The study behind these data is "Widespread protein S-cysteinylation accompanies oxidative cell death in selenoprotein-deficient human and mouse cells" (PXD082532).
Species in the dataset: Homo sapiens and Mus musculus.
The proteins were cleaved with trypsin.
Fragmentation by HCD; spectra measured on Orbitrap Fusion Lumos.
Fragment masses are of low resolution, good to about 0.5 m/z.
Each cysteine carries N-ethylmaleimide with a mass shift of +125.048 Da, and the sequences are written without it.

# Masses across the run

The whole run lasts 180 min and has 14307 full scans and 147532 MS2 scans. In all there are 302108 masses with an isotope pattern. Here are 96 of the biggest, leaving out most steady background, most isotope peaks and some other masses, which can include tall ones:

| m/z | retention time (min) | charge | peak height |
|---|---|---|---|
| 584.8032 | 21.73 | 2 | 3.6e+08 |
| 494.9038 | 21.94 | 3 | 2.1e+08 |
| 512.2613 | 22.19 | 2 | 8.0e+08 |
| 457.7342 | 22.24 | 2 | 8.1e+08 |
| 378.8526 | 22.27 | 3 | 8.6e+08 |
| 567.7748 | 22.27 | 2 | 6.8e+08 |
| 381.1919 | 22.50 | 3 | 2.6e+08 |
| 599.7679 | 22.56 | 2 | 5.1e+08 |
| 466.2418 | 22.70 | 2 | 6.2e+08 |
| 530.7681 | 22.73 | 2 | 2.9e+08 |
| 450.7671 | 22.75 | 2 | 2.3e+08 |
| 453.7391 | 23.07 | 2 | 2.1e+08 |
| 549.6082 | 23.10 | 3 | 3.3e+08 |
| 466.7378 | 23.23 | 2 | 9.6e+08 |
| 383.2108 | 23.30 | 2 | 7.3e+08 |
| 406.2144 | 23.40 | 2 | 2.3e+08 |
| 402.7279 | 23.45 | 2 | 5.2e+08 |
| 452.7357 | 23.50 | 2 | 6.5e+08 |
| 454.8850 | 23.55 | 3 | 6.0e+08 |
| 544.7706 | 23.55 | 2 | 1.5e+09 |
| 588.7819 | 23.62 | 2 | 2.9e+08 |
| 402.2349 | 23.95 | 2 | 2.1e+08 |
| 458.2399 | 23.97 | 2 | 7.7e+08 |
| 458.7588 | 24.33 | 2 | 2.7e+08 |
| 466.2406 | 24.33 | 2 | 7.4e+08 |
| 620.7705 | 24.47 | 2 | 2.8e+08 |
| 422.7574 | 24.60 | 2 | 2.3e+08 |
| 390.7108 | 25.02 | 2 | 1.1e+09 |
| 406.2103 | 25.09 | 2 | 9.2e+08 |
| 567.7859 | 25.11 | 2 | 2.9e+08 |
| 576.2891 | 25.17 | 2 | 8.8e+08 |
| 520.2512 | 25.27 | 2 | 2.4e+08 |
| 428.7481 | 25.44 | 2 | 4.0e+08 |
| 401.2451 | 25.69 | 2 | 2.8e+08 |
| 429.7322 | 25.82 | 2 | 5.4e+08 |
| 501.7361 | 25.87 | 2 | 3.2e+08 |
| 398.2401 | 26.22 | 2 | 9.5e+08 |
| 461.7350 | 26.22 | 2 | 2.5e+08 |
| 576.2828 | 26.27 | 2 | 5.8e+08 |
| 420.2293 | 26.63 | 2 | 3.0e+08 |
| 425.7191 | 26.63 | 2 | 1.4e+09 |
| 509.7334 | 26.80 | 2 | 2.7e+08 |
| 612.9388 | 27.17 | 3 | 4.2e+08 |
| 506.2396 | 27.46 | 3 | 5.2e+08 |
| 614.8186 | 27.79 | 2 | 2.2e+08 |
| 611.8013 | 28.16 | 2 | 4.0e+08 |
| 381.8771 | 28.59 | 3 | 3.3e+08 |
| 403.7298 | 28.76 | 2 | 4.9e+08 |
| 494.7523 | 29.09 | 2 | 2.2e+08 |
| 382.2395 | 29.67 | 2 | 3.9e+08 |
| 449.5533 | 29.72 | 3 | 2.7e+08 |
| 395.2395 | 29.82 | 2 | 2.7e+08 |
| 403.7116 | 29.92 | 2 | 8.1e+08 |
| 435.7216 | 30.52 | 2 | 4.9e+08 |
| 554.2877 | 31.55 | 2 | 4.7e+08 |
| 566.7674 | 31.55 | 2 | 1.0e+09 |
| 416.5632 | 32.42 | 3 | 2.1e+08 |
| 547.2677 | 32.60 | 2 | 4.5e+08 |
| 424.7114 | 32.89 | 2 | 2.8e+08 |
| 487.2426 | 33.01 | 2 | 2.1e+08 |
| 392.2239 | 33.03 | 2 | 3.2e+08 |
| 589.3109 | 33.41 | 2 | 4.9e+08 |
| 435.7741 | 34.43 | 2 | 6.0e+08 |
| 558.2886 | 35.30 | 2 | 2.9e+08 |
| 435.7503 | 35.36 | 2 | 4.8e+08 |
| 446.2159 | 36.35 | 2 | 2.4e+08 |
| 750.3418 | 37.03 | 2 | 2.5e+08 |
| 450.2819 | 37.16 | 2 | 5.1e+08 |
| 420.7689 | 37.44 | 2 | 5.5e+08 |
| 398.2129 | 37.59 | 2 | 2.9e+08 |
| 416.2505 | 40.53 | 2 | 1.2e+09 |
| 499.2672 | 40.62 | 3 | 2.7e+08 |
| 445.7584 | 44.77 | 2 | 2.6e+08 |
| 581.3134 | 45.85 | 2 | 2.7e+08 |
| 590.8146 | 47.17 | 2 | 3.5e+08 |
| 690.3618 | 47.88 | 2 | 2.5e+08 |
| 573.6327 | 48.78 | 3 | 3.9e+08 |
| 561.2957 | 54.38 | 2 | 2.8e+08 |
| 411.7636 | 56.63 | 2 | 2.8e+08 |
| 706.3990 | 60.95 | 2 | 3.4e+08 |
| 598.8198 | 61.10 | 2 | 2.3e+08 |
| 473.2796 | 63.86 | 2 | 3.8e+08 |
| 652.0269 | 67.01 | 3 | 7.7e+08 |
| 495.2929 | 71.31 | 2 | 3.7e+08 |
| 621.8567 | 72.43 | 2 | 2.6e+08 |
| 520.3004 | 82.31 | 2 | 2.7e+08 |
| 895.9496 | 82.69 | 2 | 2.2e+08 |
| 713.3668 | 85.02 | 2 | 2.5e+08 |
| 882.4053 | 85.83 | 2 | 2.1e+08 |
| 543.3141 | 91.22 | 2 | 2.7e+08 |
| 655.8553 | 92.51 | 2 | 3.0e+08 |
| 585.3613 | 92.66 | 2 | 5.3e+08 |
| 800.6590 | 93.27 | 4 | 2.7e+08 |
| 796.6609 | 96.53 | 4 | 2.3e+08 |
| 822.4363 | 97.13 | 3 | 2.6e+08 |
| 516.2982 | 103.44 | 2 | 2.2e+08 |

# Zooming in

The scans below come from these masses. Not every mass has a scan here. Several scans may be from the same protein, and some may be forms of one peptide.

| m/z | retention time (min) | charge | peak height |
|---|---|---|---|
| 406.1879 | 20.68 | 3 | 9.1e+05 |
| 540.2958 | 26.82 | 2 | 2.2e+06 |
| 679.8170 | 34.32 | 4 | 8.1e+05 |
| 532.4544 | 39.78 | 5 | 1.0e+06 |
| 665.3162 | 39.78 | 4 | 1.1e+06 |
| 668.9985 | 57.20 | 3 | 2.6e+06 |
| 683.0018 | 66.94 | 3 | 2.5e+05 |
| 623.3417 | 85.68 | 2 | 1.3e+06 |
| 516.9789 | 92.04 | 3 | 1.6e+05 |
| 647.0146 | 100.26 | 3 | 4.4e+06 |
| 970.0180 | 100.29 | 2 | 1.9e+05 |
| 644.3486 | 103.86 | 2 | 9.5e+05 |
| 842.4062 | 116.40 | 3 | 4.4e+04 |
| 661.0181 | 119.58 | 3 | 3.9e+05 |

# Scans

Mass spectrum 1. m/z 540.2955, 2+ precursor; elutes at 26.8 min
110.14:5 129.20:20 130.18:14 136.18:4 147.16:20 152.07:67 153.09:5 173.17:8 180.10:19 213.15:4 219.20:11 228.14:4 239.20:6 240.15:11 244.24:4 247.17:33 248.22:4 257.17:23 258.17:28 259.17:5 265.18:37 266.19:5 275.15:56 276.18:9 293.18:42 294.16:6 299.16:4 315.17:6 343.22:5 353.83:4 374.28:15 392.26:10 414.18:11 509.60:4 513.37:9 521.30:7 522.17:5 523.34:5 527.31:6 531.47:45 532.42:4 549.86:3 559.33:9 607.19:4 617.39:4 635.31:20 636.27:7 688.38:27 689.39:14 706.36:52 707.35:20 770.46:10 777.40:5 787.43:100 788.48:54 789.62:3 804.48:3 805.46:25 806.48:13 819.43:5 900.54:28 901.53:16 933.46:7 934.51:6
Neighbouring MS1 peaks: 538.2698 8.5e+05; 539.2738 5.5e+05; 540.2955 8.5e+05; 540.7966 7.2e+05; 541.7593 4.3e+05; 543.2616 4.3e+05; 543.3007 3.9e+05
Marked peaks:
| m/z | ion |
|---|---|
| 147.16 | y1+ |
| 374.28 | y3+ |
| 787.43 | y6+ |
| 293.18 | b2+ |
| 706.36 | b5+ |
| 805.46 | b6+ |
| 129.20 | y1-H2O+ |
| 257.17 | y2-H2O+ |
| 258.17 | y2-NH3+ |
| 513.37 | y4-NH3+ |
| 770.46 | y6-NH3+ |
| 688.38 | b5-H2O+ |
| 265.18 | a2+ |
| 777.40 | a6+ |
| 275.15 | y2+ or b2-H2O+ |
| 531.47 | parent-H2O++ |
| 136.18 | imm Y |
| 689.39 | b5-H2O+ isotope |
| 707.35 | b5+ isotope |
| 788.48 | y6+ isotope |
| 806.48 | b6+ isotope |
Ranked matches:
#1 EYQERVKK [65%]
#2 something unlisted [35%]
From: Eukaryotic translation initiation factor 3 subunit A (EIF3A, Q14152, Homo sapiens), if the peptide is right

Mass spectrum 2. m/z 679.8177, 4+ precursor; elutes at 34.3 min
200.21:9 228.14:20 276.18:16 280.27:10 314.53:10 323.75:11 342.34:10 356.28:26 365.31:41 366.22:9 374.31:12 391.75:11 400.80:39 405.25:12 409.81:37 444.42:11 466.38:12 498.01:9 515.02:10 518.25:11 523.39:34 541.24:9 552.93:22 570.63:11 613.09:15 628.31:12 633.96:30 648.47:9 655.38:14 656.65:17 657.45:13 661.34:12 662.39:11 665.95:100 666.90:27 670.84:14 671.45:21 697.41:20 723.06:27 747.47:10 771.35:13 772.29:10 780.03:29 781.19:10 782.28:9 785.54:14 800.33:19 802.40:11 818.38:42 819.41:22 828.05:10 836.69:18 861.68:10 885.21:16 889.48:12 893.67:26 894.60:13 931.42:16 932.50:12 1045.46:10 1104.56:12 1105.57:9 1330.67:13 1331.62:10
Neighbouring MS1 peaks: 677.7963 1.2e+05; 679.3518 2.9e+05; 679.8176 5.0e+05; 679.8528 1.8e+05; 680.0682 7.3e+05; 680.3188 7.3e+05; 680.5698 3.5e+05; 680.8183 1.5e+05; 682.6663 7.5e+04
Marked peaks:
| m/z | ion |
|---|---|
| 276.18 | y2+ |
| 405.25 | y3+ |
| 518.25 | y4+ |
| 655.38 | y5+ |
| 802.40 | y6+ |
| 889.48 | y7+ |
| 1104.56 | y9+ |
| 552.93 | y9++ |
| 1330.67 | y11+ |
| 665.95 | y11++ |
| 444.42 | y11+++ |
| 723.06 | y12++ |
| 780.03 | y13++ |
| 836.69 | y14++ |
| 893.67 | y15++ |
| 633.96 | y16+++ |
| 280.27 | b4++ |
| 323.75 | b5++ |
| 747.47 | b6+ |
| 374.31 | b6++ |
| 818.38 | b7+ |
| 409.81 | b7++ |
| 931.42 | b8+ |
| 466.38 | b8++ |
| 1045.46 | b9+ |
| 523.39 | b9++ |
| 541.24 | b4-H2O+ |
| 800.33 | b7-H2O+ |
| 819.41 | b7+ isotope |
| 932.50 | b8+ isotope |
| 1105.57 | y9+ isotope |
| 1331.62 | y11+ isotope |
Ranked matches:
#1 [Acetyl]-HHNQSTAINLNNPESQSM[Oxidation]HLETR [85%]
#2 something unlisted [15%]
From: Eukaryotic translation initiation factor 3 subunit A (EIF3A, Q14152, Homo sapiens)

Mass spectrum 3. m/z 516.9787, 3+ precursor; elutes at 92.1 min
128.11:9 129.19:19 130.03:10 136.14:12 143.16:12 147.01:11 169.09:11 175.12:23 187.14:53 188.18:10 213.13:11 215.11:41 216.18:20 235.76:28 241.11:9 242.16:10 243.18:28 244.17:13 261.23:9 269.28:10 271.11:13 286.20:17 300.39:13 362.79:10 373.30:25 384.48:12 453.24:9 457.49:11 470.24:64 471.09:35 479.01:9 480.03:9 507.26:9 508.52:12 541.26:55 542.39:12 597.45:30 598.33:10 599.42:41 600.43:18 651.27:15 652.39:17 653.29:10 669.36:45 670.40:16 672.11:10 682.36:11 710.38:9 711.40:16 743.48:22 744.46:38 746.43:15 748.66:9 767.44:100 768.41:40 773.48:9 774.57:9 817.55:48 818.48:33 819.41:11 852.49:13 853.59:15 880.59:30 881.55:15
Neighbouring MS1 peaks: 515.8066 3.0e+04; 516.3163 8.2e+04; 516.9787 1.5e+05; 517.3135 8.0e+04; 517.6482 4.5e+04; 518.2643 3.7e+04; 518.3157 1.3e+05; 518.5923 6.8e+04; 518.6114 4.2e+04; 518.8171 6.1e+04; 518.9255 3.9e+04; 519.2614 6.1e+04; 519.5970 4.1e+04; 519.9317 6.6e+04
Marked peaks:
| m/z | ion |
|---|---|
| 175.12 | y1+ |
| 373.30 | y3+ |
| 187.14 | y3++ |
| 470.24 | y4+ |
| 235.76 | y4++ |
| 541.26 | y5+ |
| 271.11 | y5++ |
| 669.36 | y6+ |
| 597.45 | b5+ |
| 710.38 | b6+ |
| 767.44 | b7+ |
| 384.48 | b7++ |
| 880.59 | b8+ |
| 453.24 | y4-NH3+ |
| 542.39 | y5+ isotope |
| 598.33 | b5+ isotope |
| 670.40 | y6+ isotope |
| 768.41 | b7+ isotope |
| 881.55 | b8+ isotope |
Ranked matches:
#1 [Acetyl]-RLATLLGLQAPPTR [40%]
#2 something unlisted [60%]
From: Eukaryotic translation initiation factor 3 subunit A (EIF3A, Q14152, Homo sapiens), if the peptide is right

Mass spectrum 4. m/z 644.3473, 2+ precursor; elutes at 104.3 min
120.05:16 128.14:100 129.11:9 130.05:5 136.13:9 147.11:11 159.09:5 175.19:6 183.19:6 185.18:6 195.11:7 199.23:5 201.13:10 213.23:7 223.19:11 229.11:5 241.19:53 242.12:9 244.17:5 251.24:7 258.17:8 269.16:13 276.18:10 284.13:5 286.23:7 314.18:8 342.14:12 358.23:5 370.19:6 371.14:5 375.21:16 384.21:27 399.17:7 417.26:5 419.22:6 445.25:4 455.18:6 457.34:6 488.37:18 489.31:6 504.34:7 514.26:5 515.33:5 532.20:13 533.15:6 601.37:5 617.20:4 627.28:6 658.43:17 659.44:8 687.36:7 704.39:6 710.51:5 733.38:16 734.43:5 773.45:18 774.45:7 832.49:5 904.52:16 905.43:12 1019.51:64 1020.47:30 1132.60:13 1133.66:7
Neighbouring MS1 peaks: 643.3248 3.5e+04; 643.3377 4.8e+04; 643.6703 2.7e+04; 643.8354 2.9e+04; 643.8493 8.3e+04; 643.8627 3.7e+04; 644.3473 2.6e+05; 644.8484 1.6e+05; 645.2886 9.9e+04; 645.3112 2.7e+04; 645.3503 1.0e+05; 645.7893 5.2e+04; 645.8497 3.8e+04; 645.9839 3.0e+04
Marked peaks:
| m/z | ion |
|---|---|
| 147.11 | y1+ |
| 276.18 | y2+ |
| 375.21 | y3+ |
| 488.37 | y4+ |
| 601.37 | y5+ |
| 658.43 | y6+ |
| 773.45 | y7+ |
| 904.52 | y8+ |
| 1019.51 | y9+ |
| 1132.60 | y10+ |
| 269.16 | b2+ |
| 384.21 | b3+ |
| 687.36 | b6+ |
| 258.17 | y2-H2O+ |
| 358.23 | y3-NH3+ |
| 251.24 | b2-H2O+ |
| 128.14 | a1+ |
| 241.19 | a2+ |
| 489.31 | y4+ isotope |
| 659.44 | y6+ isotope |
| 774.45 | y7+ isotope |
| 905.43 | y8+ isotope |
| 1020.47 | y9+ isotope |
| 1133.66 | y10+ isotope |
Ranked matches:
#1 [Acetyl]-LLDMDGIIVEK [85%]
#2 something unlisted [15%]
From: Eukaryotic translation initiation factor 3 subunit A (EIF3A, Q14152, Homo sapiens)

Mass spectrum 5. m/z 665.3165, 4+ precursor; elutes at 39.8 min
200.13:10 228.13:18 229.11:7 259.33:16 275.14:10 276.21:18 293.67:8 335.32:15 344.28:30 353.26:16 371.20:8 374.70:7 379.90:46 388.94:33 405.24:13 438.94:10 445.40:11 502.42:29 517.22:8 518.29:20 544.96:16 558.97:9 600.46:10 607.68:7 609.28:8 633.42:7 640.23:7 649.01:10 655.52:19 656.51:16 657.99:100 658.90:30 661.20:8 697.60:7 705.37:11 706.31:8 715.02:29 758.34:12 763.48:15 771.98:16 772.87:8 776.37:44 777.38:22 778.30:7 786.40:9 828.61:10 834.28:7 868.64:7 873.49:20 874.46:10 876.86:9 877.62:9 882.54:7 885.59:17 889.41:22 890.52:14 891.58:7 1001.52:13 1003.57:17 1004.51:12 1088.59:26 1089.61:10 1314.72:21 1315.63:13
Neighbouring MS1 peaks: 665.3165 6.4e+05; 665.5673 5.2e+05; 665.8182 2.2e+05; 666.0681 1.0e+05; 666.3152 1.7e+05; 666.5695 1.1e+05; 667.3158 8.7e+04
Relative to scan 2, this peptide measures about 58.00 Da lighter. The peaks in common include that scan's y2+, y3+, y4+ and y5+.
Marked peaks:
| m/z | ion |
|---|---|
| 276.21 | y2+ |
| 405.24 | y3+ |
| 518.29 | y4+ |
| 655.52 | y5+ |
| 786.40 | y6+ |
| 873.49 | y7+ |
| 1001.52 | y8+ |
| 1088.59 | y9+ |
| 544.96 | y9++ |
| 609.28 | y10++ |
| 1314.72 | y11+ |
| 657.99 | y11++ |
| 771.98 | y13++ |
| 828.61 | y14++ |
| 885.59 | y15++ |
| 275.14 | b2+ |
| 517.22 | b4+ |
| 705.37 | b6+ |
| 353.26 | b6++ |
| 776.37 | b7+ |
| 388.94 | b7++ |
| 889.41 | b8+ |
| 445.40 | b8++ |
| 1003.57 | b9+ |
| 502.42 | b9++ |
| 558.97 | b10++ |
| 649.01 | y11-H2O++ |
| 371.20 | b3-H2O+ |
| 758.34 | b7-H2O+ |
| 379.90 | b7-H2O++ |
| 259.33 | b4++ or y2-NH3+ |
| 715.02 | y12++ or y19+++ |
| 661.20 | parent-H2O++++ |
| 777.38 | b7+ isotope |
| 874.46 | y7+ isotope |
| 890.52 | b8+ isotope |
| 1004.51 | b9+ isotope |
| 1089.61 | y9+ isotope |
| 1315.63 | y11+ isotope |
Ranked matches:
#1 HHNQSTAINLNNPESQSMHLETR [99%]
From: Eukaryotic translation initiation factor 3 subunit A (EIF3A, Q14152, Homo sapiens)

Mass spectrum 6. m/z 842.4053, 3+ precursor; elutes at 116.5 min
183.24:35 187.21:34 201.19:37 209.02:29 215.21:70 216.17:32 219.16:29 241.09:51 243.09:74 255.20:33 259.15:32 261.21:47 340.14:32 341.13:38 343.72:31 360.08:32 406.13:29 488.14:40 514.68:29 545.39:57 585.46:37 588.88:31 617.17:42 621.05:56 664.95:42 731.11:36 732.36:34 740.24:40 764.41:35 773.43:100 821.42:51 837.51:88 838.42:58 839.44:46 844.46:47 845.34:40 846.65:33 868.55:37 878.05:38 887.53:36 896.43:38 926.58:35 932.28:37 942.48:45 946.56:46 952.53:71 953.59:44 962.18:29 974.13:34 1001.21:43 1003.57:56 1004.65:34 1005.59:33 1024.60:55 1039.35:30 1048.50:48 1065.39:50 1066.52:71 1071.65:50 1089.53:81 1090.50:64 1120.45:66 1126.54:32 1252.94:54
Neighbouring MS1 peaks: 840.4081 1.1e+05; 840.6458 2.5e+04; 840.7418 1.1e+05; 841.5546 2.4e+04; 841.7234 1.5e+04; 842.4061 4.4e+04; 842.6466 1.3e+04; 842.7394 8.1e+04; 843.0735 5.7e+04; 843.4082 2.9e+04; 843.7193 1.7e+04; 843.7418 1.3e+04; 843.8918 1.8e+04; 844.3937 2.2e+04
Marked peaks:
| m/z | ion |
|---|---|
| 837.51 | y7+ |
| 952.53 | y8+ |
| 261.21 | b2+ |
| 1089.53 | b9+ |
| 545.39 | b9++ |
| 731.11 | b12++ |
| 1024.60 | b17++ |
| 838.42 | y7+ isotope |
| 953.59 | y8+ isotope |
| 1090.50 | b9+ isotope |
Ranked matches:
#1 [Acetyl]-AFKDIDIEDLEELDPDFIM[Oxidation]AK [85%]
#2 something unlisted [15%]
From: Eukaryotic translation initiation factor 3 subunit A (EIF3A, Q14152, Homo sapiens)

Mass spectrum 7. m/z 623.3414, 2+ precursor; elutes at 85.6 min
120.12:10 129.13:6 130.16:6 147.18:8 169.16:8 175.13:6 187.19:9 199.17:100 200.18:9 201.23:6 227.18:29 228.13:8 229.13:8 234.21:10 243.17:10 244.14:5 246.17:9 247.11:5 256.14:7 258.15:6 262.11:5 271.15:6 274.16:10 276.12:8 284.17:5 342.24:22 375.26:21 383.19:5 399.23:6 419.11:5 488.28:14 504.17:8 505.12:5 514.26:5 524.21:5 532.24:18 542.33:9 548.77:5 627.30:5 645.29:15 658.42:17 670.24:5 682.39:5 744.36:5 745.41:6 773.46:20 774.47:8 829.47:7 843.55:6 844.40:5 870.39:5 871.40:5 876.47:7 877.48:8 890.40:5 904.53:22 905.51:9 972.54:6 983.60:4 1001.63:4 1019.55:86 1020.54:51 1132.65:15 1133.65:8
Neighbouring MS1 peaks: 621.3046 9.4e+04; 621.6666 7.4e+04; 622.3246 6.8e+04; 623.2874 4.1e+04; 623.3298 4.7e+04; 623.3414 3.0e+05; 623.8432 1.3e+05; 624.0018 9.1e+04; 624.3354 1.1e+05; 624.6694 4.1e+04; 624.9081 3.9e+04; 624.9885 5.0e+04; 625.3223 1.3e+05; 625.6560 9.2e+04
Against scan 4, the neutral mass is about 42.01 Da lighter. Recurring here: scan 4's y2+, y3+, y4+, y6+, y7+, y8+, y9+ and y10+. Shifted by that mass: that scan's b2+ to 227.18, b3+ to 342.24, b6+ to 645.29.
Marked peaks:
| m/z | ion |
|---|---|
| 147.18 | y1+ |
| 276.12 | y2+ |
| 375.26 | y3+ |
| 488.28 | y4+ |
| 658.42 | y6+ |
| 773.46 | y7+ |
| 904.53 | y8+ |
| 1019.55 | y9+ |
| 1132.65 | y10+ |
| 227.18 | b2+ |
| 342.24 | b3+ |
| 645.29 | b6+ |
| 871.40 | b8+ |
| 129.13 | y1-H2O+ |
| 258.15 | y2-H2O+ |
| 1001.63 | y9-H2O+ |
| 627.30 | b6-H2O+ |
| 199.17 | a2+ |
| 843.55 | a8+ |
| 774.47 | y7+ isotope |
| 905.51 | y8+ isotope |
| 1020.54 | y9+ isotope |
| 1133.65 | y10+ isotope |
Ranked matches:
#1 LLDMDGIIVEK [99%]
From: Eukaryotic translation initiation factor 3 subunit A (EIF3A, Q14152, Homo sapiens)

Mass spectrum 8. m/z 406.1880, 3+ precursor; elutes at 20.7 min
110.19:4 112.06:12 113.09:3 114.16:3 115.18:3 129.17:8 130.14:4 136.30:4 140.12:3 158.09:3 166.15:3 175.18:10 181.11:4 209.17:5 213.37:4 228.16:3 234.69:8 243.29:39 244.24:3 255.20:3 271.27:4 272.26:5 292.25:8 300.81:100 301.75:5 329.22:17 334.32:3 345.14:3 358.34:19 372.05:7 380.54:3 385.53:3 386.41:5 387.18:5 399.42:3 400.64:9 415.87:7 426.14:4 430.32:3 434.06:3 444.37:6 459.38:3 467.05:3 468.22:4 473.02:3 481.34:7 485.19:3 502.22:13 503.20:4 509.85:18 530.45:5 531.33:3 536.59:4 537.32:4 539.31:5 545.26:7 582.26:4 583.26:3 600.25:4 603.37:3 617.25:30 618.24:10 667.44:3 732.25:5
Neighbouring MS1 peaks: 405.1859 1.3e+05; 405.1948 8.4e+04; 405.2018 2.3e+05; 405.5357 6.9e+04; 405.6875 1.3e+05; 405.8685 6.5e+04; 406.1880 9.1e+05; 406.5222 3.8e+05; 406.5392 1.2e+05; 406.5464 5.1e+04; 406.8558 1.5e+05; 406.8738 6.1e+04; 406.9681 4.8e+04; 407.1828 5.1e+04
Marked peaks:
| m/z | ion |
|---|---|
| 175.18 | y1+ |
| 272.26 | y2+ |
| 329.22 | y3+ |
| 243.29 | y4++ |
| 300.81 | y5++ |
| 358.34 | y6++ |
| 509.85 | y9++ |
| 502.22 | b4+ |
| 617.25 | b5+ |
| 732.25 | b6+ |
| 255.20 | y2-NH3+ |
| 228.16 | a2+ |
| 503.20 | b4+ isotope |
| 618.24 | b5+ isotope |
Ranked matches:
#1 [Acetyl]-RGMDDDRGPR [75%]
#2 something unlisted [25%]
From: Eukaryotic translation initiation factor 3 subunit A (EIF3A, Q14152, Homo sapiens), if the peptide is right

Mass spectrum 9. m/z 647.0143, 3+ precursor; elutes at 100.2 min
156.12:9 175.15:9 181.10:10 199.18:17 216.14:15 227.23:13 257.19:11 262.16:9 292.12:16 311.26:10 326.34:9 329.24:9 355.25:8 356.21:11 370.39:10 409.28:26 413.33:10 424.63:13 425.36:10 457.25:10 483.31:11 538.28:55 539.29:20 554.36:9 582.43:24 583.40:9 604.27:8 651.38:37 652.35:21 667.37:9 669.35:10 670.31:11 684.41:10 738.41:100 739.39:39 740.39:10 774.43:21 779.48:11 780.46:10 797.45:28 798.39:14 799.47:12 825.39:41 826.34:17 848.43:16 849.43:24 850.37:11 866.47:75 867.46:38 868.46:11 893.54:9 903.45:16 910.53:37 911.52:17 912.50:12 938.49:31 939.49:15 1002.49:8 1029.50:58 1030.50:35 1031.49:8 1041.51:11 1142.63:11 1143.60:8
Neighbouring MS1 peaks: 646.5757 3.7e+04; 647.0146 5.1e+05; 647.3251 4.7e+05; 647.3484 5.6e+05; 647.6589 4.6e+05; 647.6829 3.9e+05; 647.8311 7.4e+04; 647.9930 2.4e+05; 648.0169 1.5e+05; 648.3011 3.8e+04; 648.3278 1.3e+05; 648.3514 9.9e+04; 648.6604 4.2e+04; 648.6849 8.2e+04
Marked peaks:
| m/z | ion |
|---|---|
| 175.15 | y1+ |
| 262.16 | y2+ |
| 409.28 | y3+ |
| 538.28 | y4+ |
| 651.38 | y5+ |
| 738.41 | y6+ |
| 866.47 | y7+ |
| 1029.50 | y8+ |
| 1142.63 | y9+ |
| 227.23 | b2+ |
| 355.25 | b3+ |
| 483.31 | b4+ |
| 582.43 | b5+ |
| 669.35 | b6+ |
| 797.45 | b7+ |
| 910.53 | b8+ |
| 849.43 | y7-NH3+ |
| 779.48 | b7-H2O+ |
| 199.18 | a2+ |
| 554.36 | a5+ |
| 539.29 | y4+ isotope |
| 583.40 | b5+ isotope |
| 739.39 | y6+ isotope |
| 798.39 | b7+ isotope |
| 850.37 | y7-NH3+ isotope |
| 867.46 | y7+ isotope |
| 911.52 | b8+ isotope |
| 1030.50 | y8+ isotope |
| 1143.60 | y9+ isotope |
Ranked matches:
#1 LLQQVSQIYQSIEFSR [99%]
From: Eukaryotic translation initiation factor 3 subunit A (EIF3A, Q14152, Homo sapiens)

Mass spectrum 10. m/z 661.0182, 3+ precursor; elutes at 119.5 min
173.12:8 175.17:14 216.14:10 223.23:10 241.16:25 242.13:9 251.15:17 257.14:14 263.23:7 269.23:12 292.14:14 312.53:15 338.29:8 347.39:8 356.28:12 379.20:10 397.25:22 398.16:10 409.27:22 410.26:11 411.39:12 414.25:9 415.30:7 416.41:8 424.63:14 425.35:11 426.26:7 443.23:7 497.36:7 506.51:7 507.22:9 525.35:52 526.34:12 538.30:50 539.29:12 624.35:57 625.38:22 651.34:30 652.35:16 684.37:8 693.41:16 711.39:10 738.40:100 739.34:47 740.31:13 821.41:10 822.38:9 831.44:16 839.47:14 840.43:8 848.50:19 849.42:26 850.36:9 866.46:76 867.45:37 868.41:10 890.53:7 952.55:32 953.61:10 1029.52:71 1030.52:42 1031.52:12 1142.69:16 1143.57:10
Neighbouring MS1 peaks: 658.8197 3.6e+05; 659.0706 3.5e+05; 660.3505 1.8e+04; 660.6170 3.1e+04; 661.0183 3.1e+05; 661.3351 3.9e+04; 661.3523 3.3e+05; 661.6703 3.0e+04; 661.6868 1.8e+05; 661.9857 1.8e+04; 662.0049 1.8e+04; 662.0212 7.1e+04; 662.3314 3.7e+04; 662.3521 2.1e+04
Compared with scan 9, this peptide measures about 42.01 Da heavier. Recurring here: scan 9's y1+, y3+, y4+, y5+, y6+, y7+, y8+ and y9+. Shifted by that mass: scan 9's b2+ to 269.23, b3+ to 397.25, b4+ to 525.35, b5+ to 624.35, b6+ to 711.39.
Marked peaks:
| m/z | ion |
|---|---|
| 175.17 | y1+ |
| 409.27 | y3+ |
| 538.30 | y4+ |
| 651.34 | y5+ |
| 738.40 | y6+ |
| 866.46 | y7+ |
| 1029.52 | y8+ |
| 1142.69 | y9+ |
| 269.23 | b2+ |
| 397.25 | b3+ |
| 525.35 | b4+ |
| 263.23 | b4++ |
| 624.35 | b5+ |
| 711.39 | b6+ |
| 839.47 | b7+ |
| 952.55 | b8+ |
| 849.42 | y7-NH3+ |
| 506.51 | y8-H2O++ |
| 251.15 | b2-H2O+ |
| 379.20 | b3-H2O+ |
| 693.41 | b6-H2O+ |
| 821.41 | b7-H2O+ |
| 241.16 | a2+ |
| 497.36 | a4+ |
| 526.34 | b4+ isotope |
| 539.29 | y4+ isotope |
| 625.38 | b5+ isotope |
| 652.35 | y5+ isotope |
| 739.34 | y6+ isotope |
| 840.43 | b7+ isotope |
| 850.36 | y7-NH3+ isotope |
| 867.45 | y7+ isotope |
| 953.61 | b8+ isotope |
| 1030.52 | y8+ isotope |
| 1143.57 | y9+ isotope |
Ranked matches:
#1 [Acetyl]-LLQQVSQIYQSIEFSR [70%]
#2 something unlisted [30%]
From: Eukaryotic translation initiation factor 3 subunit A (EIF3A, Q14152, Homo sapiens), if the peptide is right

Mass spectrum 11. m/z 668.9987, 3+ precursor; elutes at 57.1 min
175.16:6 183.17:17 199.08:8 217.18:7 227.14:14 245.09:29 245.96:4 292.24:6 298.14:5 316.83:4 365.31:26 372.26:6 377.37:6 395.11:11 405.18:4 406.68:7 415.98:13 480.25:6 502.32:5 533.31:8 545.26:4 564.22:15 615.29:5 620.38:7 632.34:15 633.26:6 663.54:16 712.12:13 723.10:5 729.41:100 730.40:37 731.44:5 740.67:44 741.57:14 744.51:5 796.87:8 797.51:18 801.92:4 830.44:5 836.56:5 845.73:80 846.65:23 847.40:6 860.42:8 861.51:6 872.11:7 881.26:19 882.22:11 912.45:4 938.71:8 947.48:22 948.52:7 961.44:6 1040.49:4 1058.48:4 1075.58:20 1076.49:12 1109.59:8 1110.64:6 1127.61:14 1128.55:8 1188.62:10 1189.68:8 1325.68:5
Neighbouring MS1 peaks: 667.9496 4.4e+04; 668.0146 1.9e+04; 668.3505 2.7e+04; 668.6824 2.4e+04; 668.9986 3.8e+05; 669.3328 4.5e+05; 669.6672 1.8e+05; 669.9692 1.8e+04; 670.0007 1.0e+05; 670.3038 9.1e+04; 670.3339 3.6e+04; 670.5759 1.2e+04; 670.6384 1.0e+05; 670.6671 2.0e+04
Marked peaks:
| m/z | ion |
|---|---|
| 175.16 | y1+ |
| 545.26 | y4+ |
| 632.34 | y5+ |
| 316.83 | y5++ |
| 729.41 | y6+ |
| 365.31 | y6++ |
| 860.42 | y7+ |
| 947.48 | y8+ |
| 1075.58 | y9+ |
| 1188.62 | y10+ |
| 1325.68 | y11+ |
| 663.54 | y11++ |
| 712.12 | y12++ |
| 740.67 | y13++ |
| 796.87 | y14++ |
| 845.73 | y15++ |
| 881.26 | y16++ |
| 938.71 | y17++ |
| 245.09 | b2+ |
| 615.29 | y5-NH3+ |
| 836.56 | y15-H2O++ |
| 872.11 | y16-H2O++ |
| 227.14 | b2-H2O+ |
| 298.14 | b3-H2O+ |
| 395.11 | b4-H2O+ |
| 912.45 | b9-H2O+ |
| 1040.49 | b10-H2O+ |
| 1127.61 | b11-H2O+ |
| 217.18 | a2+ |
| 564.22 | y15+++ or b11-H2O++ |
| 633.26 | y5+ isotope |
| 730.40 | y6+ isotope |
| 948.52 | y8+ isotope |
| 1076.49 | y9+ isotope |
| 1189.68 | y10+ isotope |
Ranked matches:
#1 EDAPIGPHLQSMPSEQIR [99%]
From: Eukaryotic translation initiation factor 3 subunit A (EIF3A, Q14152, Homo sapiens)

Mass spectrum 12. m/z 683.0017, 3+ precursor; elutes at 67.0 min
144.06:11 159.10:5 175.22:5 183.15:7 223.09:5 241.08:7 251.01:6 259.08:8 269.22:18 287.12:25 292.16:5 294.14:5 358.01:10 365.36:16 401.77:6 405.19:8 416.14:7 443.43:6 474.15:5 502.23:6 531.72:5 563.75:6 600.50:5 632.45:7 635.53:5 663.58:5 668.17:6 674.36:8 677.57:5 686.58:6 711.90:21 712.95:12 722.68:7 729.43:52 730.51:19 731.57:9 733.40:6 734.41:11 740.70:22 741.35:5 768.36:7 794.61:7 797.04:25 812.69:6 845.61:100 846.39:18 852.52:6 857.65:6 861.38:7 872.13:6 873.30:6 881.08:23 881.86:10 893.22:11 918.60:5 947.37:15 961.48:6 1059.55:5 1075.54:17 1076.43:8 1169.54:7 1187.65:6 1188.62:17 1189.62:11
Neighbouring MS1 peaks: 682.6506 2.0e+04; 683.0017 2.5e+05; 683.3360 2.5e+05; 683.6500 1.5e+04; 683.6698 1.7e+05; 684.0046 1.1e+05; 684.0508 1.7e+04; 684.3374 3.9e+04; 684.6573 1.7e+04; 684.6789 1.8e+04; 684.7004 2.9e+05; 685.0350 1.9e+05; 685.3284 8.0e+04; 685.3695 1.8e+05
Relative to scan 11, the neutral mass is about 42.01 Da heavier. Shared peaks include that scan's y9+, y10+, y11++, y12++, y13++, y14++, y15++ and y16++. Moved by the same mass: that scan's b2+ to 287.12.
Marked peaks:
| m/z | ion |
|---|---|
| 175.22 | y1+ |
| 416.14 | y3+ |
| 632.45 | y5+ |
| 729.43 | y6+ |
| 365.36 | y6++ |
| 947.37 | y8+ |
| 1075.54 | y9+ |
| 1188.62 | y10+ |
| 663.58 | y11++ |
| 711.90 | y12++ |
| 740.70 | y13++ |
| 797.04 | y14++ |
| 845.61 | y15++ |
| 881.08 | y16++ |
| 287.12 | b2+ |
| 358.01 | b3+ |
| 1187.65 | b11+ |
| 1169.54 | b11-H2O+ |
| 144.06 | a1+ |
| 259.08 | a2+ |
| 730.51 | y6+ isotope |
| 1076.43 | y9+ isotope |
| 1189.62 | y10+ isotope |
Ranked matches:
#1 [Acetyl]-EDAPIGPHLQSMPSEQIR [85%]
#2 something unlisted [15%]
From: Eukaryotic translation initiation factor 3 subunit A (EIF3A, Q14152, Homo sapiens)

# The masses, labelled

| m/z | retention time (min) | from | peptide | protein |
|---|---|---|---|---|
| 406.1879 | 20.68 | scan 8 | [Acetyl]-RGMDDDRGPR (uncertain) | EIF3A, if the peptide is right |
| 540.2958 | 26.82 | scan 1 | EYQERVKK (uncertain) | EIF3A, if the peptide is right |
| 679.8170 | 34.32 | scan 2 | [Acetyl]-HHNQSTAINLNNPESQSM[Oxidation]HLETR | EIF3A |
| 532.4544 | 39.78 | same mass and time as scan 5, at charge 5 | HHNQSTAINLNNPESQSMHLETR | EIF3A |
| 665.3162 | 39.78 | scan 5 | HHNQSTAINLNNPESQSMHLETR | EIF3A |
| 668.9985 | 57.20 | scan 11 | EDAPIGPHLQSMPSEQIR | EIF3A |
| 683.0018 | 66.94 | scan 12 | [Acetyl]-EDAPIGPHLQSMPSEQIR | EIF3A |
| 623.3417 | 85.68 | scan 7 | LLDMDGIIVEK | EIF3A |
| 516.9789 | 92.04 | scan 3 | [Acetyl]-RLATLLGLQAPPTR (only a guess) | EIF3A, if the peptide is right |
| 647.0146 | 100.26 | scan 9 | LLQQVSQIYQSIEFSR | EIF3A |
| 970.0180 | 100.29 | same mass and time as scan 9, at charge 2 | LLQQVSQIYQSIEFSR | EIF3A |
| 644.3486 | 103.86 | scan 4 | [Acetyl]-LLDMDGIIVEK | EIF3A |
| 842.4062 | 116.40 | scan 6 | [Acetyl]-AFKDIDIEDLEELDPDFIM[Oxidation]AK | EIF3A |
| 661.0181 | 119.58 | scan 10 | [Acetyl]-LLQQVSQIYQSIEFSR (uncertain) | EIF3A, if the peptide is right |

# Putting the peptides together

- Scans 2, 4, 5, 6, 7, 9, 11 and 12: 5 peptides of Eukaryotic translation initiation factor 3 subunit A (EIF3A, Q14152, Homo sapiens). These scans cover residues 211-233, 341-351, 439-454, 503-520 and 652-672 of its 1382 residues. Scans 1, 3, 8 and 10 may belong here too.